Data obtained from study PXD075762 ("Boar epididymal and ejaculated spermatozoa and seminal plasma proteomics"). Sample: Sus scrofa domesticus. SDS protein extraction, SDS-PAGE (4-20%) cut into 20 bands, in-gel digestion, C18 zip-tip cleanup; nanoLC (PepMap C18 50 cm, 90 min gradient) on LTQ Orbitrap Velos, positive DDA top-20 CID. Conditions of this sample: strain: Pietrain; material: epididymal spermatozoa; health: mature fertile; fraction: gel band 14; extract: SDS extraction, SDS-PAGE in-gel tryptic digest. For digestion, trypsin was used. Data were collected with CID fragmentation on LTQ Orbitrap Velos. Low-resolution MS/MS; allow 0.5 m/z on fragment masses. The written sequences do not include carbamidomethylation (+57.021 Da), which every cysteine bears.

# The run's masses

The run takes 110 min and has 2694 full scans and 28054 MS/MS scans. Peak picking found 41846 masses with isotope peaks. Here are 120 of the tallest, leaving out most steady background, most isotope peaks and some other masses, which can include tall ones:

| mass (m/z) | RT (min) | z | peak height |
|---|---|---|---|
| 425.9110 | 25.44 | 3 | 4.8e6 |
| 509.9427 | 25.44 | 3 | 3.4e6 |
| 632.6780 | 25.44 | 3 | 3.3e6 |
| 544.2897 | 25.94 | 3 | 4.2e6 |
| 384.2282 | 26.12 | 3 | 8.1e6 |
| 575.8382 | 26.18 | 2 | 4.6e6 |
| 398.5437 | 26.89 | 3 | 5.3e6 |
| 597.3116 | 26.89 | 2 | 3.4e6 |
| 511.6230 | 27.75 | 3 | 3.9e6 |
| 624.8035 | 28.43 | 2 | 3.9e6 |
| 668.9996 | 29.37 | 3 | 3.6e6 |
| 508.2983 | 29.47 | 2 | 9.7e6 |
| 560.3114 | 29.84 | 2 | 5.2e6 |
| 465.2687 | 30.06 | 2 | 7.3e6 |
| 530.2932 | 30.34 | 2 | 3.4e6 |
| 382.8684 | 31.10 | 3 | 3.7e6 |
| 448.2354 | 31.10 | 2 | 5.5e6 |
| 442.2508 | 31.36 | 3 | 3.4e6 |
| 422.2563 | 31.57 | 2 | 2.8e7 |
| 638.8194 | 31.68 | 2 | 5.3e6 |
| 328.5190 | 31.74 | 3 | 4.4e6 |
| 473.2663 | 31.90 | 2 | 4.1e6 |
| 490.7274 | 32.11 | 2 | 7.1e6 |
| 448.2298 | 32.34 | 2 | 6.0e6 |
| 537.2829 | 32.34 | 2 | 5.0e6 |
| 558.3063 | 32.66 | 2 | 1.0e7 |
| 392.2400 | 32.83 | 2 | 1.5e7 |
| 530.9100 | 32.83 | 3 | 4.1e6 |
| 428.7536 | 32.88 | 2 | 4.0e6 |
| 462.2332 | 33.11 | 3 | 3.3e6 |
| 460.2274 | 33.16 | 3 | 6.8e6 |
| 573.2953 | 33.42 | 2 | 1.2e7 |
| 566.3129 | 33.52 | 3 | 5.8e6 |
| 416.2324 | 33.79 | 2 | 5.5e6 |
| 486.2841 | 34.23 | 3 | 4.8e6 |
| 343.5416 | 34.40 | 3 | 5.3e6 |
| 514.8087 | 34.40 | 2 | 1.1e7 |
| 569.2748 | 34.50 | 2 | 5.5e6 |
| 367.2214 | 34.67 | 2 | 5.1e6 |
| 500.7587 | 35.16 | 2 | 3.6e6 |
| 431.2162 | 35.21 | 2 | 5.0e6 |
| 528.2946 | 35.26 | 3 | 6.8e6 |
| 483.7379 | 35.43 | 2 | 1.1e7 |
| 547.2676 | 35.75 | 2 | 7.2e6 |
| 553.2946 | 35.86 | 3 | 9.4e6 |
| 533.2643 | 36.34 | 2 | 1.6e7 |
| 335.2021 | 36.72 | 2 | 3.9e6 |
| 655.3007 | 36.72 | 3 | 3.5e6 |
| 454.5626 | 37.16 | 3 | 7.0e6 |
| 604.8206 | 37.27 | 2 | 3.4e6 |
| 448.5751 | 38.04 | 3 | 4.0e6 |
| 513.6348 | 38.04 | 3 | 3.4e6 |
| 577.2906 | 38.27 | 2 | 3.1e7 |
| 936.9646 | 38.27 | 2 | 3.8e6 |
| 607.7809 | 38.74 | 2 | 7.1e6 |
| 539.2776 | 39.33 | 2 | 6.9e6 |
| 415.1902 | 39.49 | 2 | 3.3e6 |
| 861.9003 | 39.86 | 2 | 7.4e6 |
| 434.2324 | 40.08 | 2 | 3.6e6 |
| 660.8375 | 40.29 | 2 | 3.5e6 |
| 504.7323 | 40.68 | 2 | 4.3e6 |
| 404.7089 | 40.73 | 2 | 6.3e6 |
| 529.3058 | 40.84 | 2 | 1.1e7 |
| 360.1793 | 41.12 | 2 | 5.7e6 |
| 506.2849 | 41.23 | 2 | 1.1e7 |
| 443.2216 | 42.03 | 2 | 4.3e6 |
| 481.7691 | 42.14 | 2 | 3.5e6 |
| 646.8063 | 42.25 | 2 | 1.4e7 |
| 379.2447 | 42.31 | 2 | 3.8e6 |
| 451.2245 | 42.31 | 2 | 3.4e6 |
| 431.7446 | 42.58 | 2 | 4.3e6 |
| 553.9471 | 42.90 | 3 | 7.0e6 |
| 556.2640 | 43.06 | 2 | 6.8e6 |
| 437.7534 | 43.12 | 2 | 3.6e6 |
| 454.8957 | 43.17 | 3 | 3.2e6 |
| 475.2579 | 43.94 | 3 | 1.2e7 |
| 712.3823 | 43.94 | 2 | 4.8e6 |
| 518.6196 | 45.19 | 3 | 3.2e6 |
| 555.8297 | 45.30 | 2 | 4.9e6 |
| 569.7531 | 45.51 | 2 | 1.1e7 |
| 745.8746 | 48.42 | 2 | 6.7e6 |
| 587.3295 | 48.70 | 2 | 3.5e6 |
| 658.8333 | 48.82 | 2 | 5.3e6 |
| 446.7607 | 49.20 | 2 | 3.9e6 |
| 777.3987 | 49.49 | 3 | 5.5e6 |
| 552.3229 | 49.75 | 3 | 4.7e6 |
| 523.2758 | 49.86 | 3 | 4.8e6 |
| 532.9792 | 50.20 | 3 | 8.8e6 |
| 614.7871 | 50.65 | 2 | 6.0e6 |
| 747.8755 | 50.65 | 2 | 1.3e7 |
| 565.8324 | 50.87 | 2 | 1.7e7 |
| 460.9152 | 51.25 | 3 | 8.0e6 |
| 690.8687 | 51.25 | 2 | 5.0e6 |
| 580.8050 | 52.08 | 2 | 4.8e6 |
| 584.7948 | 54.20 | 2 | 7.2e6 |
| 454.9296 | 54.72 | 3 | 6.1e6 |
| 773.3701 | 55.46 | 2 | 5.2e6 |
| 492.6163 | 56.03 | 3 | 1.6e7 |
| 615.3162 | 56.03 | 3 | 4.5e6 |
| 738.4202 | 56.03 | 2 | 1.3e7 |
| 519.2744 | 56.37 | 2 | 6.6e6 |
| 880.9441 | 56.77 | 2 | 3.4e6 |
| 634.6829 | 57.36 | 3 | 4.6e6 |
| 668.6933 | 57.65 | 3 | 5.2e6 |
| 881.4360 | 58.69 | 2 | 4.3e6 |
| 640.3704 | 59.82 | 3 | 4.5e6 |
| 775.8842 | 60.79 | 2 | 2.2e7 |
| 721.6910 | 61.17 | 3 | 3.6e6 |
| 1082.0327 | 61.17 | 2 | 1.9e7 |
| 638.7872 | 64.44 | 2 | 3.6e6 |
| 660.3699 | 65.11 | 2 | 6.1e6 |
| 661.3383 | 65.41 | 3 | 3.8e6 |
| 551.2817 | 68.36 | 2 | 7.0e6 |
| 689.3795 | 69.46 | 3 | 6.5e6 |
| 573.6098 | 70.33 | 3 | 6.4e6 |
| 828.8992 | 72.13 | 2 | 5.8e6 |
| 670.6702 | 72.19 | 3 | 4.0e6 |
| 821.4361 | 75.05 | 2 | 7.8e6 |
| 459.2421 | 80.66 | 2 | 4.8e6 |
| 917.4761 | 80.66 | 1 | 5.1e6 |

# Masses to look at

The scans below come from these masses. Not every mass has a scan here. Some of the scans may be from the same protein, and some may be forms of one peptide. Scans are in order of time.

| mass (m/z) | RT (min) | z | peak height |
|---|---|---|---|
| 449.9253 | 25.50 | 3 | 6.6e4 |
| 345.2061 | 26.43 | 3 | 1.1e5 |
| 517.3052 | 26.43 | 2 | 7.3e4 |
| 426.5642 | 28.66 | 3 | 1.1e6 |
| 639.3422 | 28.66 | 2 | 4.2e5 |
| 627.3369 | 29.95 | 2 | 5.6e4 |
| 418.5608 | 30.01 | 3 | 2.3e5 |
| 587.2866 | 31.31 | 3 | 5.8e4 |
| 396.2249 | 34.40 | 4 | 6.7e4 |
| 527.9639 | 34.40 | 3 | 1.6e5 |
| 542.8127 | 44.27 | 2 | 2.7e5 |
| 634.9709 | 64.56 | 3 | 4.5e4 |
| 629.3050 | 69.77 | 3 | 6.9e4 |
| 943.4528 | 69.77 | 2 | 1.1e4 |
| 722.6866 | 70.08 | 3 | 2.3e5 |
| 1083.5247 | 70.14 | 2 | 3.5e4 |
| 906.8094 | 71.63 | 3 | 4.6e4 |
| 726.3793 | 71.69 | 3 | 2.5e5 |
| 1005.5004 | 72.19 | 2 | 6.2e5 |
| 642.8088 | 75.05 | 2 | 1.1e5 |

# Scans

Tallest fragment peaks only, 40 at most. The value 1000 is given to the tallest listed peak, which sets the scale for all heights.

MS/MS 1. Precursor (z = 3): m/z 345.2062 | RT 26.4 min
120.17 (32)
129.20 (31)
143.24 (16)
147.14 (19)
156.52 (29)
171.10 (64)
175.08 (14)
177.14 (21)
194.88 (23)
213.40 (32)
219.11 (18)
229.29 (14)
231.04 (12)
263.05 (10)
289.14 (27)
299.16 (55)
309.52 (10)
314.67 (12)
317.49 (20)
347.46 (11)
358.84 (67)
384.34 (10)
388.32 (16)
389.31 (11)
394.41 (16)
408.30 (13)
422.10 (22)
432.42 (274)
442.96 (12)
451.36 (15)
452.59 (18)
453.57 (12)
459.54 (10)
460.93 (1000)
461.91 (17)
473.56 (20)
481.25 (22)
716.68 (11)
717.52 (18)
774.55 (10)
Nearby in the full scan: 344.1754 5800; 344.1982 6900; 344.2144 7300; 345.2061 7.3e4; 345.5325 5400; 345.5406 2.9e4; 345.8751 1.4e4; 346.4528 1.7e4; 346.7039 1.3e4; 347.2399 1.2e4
Interpretation: IGFAEKVAAK (99%)
Identified fragments:
289.14	y3+
194.88	y4++
358.84	y7++
432.42	y8++
460.93	y9++
171.10	b2+
129.20	y1-H2O+
120.17	imm. F

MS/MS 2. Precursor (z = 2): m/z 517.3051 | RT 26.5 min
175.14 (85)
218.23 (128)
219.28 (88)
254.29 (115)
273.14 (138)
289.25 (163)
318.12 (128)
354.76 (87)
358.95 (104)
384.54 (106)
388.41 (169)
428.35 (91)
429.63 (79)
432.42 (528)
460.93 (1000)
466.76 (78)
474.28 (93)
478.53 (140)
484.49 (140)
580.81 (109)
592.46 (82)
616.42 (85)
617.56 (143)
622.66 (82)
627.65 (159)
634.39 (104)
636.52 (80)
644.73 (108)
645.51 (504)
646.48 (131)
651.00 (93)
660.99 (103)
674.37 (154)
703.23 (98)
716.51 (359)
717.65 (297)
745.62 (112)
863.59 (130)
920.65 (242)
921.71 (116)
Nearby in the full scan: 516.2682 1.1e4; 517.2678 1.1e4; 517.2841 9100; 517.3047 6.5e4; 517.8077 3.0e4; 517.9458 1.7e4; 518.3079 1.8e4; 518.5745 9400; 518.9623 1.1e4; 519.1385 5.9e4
Same neutral mass as scan 1, at another charge and at about the same time. Shared peaks include scan 1's y3+, y7++, y8++ and y9++.
Interpretation: IGFAEKVAAK (99%)
Identified fragments:
218.23	y2+
289.25	y3+
388.41	y4+
645.51	y6+
716.51	y7+
358.95	y7++
863.59	y8+
432.42	y8++
920.65	y9+
460.93	y9++
745.62	b7+
921.71	y9+ isotope

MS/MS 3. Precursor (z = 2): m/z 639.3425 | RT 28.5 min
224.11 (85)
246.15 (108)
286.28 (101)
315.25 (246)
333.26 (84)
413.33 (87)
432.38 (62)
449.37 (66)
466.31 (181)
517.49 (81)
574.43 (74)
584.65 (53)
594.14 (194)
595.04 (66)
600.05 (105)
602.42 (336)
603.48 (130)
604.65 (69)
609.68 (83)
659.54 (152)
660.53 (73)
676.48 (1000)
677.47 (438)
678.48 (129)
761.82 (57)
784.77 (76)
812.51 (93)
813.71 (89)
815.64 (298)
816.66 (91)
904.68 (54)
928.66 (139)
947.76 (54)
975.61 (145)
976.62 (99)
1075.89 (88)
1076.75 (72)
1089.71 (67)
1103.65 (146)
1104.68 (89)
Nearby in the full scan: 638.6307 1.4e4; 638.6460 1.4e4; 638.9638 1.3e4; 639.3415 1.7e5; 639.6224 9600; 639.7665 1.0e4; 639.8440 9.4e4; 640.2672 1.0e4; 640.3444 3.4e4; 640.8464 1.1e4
Interpretation: ATCLRPLYQR (99%)
Identified fragments:
466.31	y3+
676.48	y5+
333.26	b3+
602.42	b5+
812.51	b7+
975.61	b8+
1103.65	b9+
286.28	y2-NH3+
449.37	y3-NH3+
928.66	y7-NH3+
315.25	b3-H2O+
574.43	a5+
603.48	b5+ isotope
677.47	y5+ isotope
976.62	b8+ isotope
1104.68	b9+ isotope

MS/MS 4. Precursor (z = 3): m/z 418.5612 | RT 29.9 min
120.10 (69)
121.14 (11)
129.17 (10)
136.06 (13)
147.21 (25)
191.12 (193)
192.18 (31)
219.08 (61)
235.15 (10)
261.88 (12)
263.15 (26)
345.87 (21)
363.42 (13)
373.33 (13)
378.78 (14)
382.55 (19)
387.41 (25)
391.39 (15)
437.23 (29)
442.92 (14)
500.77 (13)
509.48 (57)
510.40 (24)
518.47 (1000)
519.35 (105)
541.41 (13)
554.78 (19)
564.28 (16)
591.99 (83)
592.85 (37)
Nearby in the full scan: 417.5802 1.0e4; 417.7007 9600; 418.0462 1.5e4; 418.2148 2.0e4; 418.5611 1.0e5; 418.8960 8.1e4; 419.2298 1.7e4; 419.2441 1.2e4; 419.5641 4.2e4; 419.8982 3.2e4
Interpretation: AFYVVHKFDK (99%)
Identified fragments:
147.21	y1+
387.41	y6++
518.47	y8++
591.99	y9++
219.08	b2+
509.48	y8-H2O++
191.12	a2+
120.10	imm. F

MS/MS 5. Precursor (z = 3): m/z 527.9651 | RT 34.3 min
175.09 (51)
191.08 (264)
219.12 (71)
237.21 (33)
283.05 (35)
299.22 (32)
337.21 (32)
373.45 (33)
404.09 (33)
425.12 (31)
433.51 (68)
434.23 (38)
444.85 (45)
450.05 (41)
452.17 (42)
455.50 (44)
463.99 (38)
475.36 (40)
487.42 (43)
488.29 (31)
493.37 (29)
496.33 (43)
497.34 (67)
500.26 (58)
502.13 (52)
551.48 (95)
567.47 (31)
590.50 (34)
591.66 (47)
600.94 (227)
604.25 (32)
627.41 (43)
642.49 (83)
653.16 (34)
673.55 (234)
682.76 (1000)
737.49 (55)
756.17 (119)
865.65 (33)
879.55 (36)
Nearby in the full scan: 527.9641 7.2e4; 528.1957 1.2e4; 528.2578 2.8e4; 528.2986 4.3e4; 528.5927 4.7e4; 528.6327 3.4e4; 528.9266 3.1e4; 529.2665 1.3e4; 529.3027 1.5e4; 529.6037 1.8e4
Against scan 4, this peptide measures about 328.21 Da heavier. The peaks in common include that scan's b2+. Shifted by that mass, divided by the ion's charge: that scan's y1+ to 475.36 (y4+ here), y6++ to 551.48 (y9++ here), y8++ to 682.76 (y11++ here), y9++ to 756.17 (y12++ here).
Interpretation: AFYVVHKFDKLSK (99%)
Identified fragments:
475.36	y4+
590.50	y5+
737.49	y6+
865.65	y7+
433.51	y7++
551.48	y9++
600.94	y10++
682.76	y11++
756.17	y12++
219.12	b2+
673.55	y11-H2O++
191.08	a2+

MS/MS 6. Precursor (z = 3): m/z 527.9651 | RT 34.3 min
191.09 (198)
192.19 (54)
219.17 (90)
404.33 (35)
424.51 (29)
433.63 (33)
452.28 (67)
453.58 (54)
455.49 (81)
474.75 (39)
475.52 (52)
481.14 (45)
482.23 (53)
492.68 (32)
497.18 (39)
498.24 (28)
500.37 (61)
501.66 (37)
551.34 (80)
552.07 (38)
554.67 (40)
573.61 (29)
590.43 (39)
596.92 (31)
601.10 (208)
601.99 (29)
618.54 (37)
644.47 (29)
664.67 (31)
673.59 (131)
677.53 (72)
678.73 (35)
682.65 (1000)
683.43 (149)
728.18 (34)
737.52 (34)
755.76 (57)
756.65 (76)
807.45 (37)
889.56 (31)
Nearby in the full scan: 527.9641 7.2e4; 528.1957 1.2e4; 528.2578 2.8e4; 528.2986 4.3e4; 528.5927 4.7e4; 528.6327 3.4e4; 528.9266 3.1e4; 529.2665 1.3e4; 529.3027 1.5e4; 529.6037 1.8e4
The same precursor as scan 5 and at about the same time. The peaks in common include that scan's b2+, y4+, y5+, y6+, y9++, y10++ and y11++.
Interpretation: AFYVVHKFDKLSK (99%)
Identified fragments:
475.52	y4+
590.43	y5+
737.52	y6+
551.34	y9++
601.10	y10++
682.65	y11++
455.49	y11+++
219.17	b2+
618.54	b10++
673.59	y11-H2O++
191.09	a2+

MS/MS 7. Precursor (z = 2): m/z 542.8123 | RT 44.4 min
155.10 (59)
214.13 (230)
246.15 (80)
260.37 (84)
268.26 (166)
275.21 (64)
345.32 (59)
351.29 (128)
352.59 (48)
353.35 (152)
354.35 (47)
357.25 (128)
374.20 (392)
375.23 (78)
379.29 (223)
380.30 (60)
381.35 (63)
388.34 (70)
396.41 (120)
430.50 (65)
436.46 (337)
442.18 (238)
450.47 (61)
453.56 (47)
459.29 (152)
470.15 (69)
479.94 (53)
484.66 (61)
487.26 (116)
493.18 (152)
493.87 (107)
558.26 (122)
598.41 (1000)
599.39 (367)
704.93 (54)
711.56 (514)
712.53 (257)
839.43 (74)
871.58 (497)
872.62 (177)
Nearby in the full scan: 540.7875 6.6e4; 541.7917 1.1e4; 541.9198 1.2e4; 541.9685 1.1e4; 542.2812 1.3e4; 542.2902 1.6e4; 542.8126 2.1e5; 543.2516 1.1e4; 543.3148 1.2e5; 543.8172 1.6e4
Interpretation: VNCLAPGLIK (99%)
Identified fragments:
260.37	y2+
430.50	y4+
598.41	y6+
711.56	y7+
871.58	y8+
436.46	y8++
493.18	y9++
214.13	b2+
374.20	b3+
487.26	b4+
558.26	b5+
357.25	b3-NH3+
470.15	b4-NH3+
459.29	a4+
375.23	b3+ isotope
599.39	y6+ isotope
712.53	y7+ isotope
872.62	y8+ isotope

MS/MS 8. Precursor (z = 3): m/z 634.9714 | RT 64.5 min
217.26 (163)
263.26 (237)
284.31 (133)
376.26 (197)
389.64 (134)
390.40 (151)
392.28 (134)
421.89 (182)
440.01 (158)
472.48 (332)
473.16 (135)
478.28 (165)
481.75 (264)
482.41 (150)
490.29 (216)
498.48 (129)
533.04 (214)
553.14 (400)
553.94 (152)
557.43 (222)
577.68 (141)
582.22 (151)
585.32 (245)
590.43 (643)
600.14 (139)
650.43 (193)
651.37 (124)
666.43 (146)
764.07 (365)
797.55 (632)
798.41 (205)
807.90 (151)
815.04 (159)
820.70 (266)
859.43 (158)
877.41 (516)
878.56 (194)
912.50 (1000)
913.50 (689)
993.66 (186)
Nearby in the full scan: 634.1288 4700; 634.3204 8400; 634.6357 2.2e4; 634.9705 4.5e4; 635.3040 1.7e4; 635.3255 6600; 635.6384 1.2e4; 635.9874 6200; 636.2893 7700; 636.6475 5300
Interpretation: M[+15.9949]DLNKDGSIDFNEFLK at M+1 (99%)
Identified fragments:
650.43	y5+
797.55	y6+
912.50	y7+
585.32	y10++
764.07	y13++
820.70	y14++
263.26	b2+
376.26	b3+
490.29	b4+
877.41	b8+
553.14	b10++
473.16	b4-NH3+
859.43	b8-H2O+
590.43	a5+
798.41	y6+ isotope
913.50	y7+ isotope

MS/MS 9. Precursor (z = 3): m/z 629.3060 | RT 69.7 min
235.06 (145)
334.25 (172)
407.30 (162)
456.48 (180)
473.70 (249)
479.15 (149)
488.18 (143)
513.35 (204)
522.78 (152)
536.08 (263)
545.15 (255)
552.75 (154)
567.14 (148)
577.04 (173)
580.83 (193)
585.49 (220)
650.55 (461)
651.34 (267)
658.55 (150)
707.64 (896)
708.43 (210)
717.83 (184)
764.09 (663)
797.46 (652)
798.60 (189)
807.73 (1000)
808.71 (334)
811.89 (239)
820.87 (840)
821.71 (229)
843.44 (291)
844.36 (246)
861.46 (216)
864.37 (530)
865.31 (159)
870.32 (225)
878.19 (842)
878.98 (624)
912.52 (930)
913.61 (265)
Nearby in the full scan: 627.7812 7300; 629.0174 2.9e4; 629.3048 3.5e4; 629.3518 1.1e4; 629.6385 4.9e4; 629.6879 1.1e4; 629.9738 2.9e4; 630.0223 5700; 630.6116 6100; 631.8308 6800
Interpretation: MDLNKDGSIDFNEFLK (99%)
Identified fragments:
407.30	y3+
650.55	y5+
797.46	y6+
912.52	y7+
513.35	y8++
585.49	y10++
764.09	y13++
820.87	y14++
878.19	y15++
861.46	b8+
488.18	b9++
545.15	b10++
870.32	b15++
843.44	b8-H2O+
798.60	y6+ isotope
913.61	y7+ isotope

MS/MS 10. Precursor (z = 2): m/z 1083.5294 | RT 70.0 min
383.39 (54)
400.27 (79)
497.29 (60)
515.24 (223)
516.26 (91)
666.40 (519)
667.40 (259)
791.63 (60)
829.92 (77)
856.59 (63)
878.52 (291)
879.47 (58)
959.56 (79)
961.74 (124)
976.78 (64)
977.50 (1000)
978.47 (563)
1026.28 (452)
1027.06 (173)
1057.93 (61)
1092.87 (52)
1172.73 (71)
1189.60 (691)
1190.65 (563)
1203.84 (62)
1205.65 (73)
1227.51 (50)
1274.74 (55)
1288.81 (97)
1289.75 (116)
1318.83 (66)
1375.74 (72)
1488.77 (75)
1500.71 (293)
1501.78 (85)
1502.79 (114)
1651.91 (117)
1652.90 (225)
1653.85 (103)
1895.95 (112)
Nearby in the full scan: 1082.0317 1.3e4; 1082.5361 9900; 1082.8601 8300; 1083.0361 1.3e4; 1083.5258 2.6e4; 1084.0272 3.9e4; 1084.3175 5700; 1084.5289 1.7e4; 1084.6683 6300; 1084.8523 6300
Interpretation: DRQDYLGLIDVPDSYSGPR (99%)
Identified fragments:
666.40	y6+
878.52	y8+
977.50	y9+
1205.65	y11+
1318.83	y12+
1375.74	y13+
1488.77	y14+
1651.91	y15+
1026.28	y18++
400.27	b3+
515.24	b4+
791.63	b6+
961.74	b8+
1189.60	b10+
1288.81	b11+
1500.71	b13+
959.56	y9-H2O+
383.39	b3-NH3+
497.29	b4-H2O+
1172.73	b10-NH3+
516.26	b4+ isotope
667.40	y6+ isotope
879.47	y8+ isotope
978.47	y9+ isotope
1190.65	b10+ isotope
1501.78	b13+ isotope

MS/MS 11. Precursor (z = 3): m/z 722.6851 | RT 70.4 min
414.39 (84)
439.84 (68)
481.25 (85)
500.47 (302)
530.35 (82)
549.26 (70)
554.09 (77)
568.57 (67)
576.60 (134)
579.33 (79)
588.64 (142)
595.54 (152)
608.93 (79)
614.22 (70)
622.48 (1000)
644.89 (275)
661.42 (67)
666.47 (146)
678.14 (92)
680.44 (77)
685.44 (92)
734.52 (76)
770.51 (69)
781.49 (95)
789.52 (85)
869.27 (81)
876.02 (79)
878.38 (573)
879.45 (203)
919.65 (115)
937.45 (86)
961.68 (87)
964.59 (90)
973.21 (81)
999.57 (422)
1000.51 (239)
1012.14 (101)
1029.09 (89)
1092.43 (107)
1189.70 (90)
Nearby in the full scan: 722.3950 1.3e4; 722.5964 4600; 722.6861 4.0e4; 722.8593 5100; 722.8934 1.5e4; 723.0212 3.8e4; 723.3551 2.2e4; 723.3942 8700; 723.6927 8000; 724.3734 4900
Same neutral mass as scan 10, in a different charge state and at about the same time. The peaks in common include that scan's b8+, b10+, y6+ and y8+.
Interpretation: DRQDYLGLIDVPDSYSGPR (99%)
Identified fragments:
579.33	y5+
666.47	y6+
781.49	y7+
878.38	y8+
439.84	y8++
1092.43	y10+
961.68	b8+
1189.70	b10+
595.54	b10++
644.89	b11++
876.02	b15++
919.65	b16++
661.42	b5-NH3+
879.45	y8+ isotope

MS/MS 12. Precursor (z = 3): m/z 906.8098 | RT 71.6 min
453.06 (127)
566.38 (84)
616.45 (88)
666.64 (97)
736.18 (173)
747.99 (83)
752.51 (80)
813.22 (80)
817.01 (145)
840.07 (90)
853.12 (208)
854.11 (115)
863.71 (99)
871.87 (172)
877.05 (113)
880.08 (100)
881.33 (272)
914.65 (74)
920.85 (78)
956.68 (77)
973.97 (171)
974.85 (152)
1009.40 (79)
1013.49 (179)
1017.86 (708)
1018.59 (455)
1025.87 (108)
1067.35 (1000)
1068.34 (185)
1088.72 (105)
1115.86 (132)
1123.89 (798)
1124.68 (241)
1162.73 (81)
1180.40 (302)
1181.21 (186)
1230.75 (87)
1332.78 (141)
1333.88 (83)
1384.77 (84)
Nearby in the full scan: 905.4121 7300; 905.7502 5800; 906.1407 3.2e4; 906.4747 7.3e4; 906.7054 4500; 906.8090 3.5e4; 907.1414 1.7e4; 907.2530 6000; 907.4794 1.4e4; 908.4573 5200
Interpretation: GGGSVLIVSSVGAYHPFPNLGPYNVSK at M+2 (85%)
Identified fragments:
1088.72	y10+
1332.78	y12+
817.01	y14++
973.97	y18++
1017.86	y19++
1067.35	y20++
1123.89	y21++
1180.40	y22++
956.68	b11+
1013.49	b12+
1384.77	b15+
863.71	b18++
920.85	b19++
566.38	b7-H2O+
752.51	b9-H2O+
881.33	y16++ or y26-H2O+++
1333.88	y12+ isotope

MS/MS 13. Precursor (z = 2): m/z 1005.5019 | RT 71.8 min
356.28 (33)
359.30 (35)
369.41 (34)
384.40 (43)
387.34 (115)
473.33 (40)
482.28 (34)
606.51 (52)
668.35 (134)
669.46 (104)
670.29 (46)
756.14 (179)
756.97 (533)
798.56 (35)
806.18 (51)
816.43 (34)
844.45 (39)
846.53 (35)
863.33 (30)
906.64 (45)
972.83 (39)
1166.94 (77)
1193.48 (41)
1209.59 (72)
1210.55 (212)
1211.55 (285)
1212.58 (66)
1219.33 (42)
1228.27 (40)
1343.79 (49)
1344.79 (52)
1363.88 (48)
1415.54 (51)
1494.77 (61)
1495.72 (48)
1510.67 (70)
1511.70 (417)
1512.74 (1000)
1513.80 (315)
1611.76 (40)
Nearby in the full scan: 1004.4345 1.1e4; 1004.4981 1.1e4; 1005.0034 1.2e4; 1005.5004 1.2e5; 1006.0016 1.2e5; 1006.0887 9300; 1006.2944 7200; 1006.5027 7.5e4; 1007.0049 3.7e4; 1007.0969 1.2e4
Interpretation: none found

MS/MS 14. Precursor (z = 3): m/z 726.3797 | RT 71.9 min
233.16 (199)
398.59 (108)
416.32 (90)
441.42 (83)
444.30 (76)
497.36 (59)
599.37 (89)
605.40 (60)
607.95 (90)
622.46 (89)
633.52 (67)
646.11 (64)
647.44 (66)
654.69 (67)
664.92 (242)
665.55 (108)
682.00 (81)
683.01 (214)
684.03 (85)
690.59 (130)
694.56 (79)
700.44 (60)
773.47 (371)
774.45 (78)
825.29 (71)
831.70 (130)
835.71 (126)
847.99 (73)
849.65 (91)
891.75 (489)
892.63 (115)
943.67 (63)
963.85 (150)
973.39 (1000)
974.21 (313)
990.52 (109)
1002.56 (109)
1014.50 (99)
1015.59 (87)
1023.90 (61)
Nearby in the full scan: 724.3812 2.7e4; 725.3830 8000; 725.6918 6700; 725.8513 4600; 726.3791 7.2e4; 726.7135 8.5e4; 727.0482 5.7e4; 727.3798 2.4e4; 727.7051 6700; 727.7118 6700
Interpretation: HQPPESTAAAAAAAAAADISARK at M+1 (45%) or IHNANPELTDGQIQAMLRR (10%)
The evidence is split between these peptides.
Identified fragments for the leading candidate:
831.70	y8+
416.32	y8++
973.39	y10+
605.40	y20+++
990.52	b10+
444.30	y4-NH3+
849.65	b19-H2O++
974.21	y10+ isotope

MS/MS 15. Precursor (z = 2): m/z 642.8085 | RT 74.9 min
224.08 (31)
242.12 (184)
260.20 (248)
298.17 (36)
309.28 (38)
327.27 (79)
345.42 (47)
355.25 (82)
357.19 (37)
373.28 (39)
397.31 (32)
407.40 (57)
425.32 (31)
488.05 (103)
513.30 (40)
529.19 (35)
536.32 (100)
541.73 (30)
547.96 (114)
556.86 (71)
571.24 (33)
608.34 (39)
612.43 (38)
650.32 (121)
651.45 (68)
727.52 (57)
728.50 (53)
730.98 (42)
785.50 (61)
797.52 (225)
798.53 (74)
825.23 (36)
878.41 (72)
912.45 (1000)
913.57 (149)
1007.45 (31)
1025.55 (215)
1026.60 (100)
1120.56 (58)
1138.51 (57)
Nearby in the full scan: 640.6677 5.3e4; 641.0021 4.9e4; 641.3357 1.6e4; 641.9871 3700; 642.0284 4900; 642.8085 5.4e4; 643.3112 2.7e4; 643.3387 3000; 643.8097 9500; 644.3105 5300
Compared with scan 9, this peptide measures about 601.29 Da lighter. Recurring here: that scan's y3+, y5+, y6+, y7+ and y8++.
Interpretation: DGSIDFNEFLK (99%)
Identified fragments:
407.40	y3+
536.32	y4+
650.32	y5+
797.52	y6+
912.45	y7+
1025.55	y8+
513.30	y8++
556.86	y9++
373.28	b4+
488.05	b5+
878.41	b8+
1138.51	b10+
547.96	y9-H2O++
242.12	b3-H2O+
355.25	b4-H2O+
1120.56	b10-H2O+
260.20	y2+ or b3+
651.45	y5+ isotope
798.53	y6+ isotope
913.57	y7+ isotope
1026.60	y8+ isotope

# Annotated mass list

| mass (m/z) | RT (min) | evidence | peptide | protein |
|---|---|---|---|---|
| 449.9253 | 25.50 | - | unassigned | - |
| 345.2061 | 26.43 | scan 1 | IGFAEKVAAK | FH |
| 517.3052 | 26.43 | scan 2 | IGFAEKVAAK | FH |
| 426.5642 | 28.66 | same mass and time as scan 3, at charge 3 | ATCLRPLYQR | PPEF1 |
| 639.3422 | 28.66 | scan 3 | ATCLRPLYQR | PPEF1 |
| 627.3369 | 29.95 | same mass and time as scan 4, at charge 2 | AFYVVHKFDK | PPEF1 |
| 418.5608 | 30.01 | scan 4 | AFYVVHKFDK | PPEF1 |
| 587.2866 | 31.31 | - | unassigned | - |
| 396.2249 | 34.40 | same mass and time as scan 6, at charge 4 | AFYVVHKFDKLSK | PPEF1 |
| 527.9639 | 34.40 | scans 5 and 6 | AFYVVHKFDKLSK | PPEF1 |
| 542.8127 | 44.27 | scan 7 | VNCLAPGLIK | DHRS4 |
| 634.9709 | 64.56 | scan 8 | M[+15.9949]DLNKDGSIDFNEFLK at M+1 | PPEF1 |
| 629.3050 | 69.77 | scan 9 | MDLNKDGSIDFNEFLK | PPEF1 |
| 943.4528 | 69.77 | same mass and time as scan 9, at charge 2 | MDLNKDGSIDFNEFLK | PPEF1 |
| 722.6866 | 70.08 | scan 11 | DRQDYLGLIDVPDSYSGPR | PPEF1 |
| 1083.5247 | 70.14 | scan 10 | DRQDYLGLIDVPDSYSGPR | PPEF1 |
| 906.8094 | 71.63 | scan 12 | GGGSVLIVSSVGAYHPFPNLGPYNVSK at M+2 | DHRS4 |
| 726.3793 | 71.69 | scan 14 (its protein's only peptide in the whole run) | HQPPESTAAAAAAAAAADISARK at M+1 (only a guess) | TSC22 domain family protein 1 (A0A8D0NNG6), if the peptide is right (rests on one peptide) |
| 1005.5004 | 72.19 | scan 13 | unassigned | - |
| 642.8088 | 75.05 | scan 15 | DGSIDFNEFLK | PPEF1 |

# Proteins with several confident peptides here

- Scans 3, 4, 5, 6, 8, 9, 10, 11 and 15: 6 peptides of Serine/threonine-protein phosphatase with EF-hands (PPEF1, A0A8D1HS82). These scans cover residues 95-113, 456-465 and 618-646 of its 652 residues.
- Scans 7 and 12: 2 peptides of Dehydrogenase/reductase SDR family member 4 (DHRS4, Q8WNV7). These scans cover residues 161-187 and 208-217 of its 279 residues.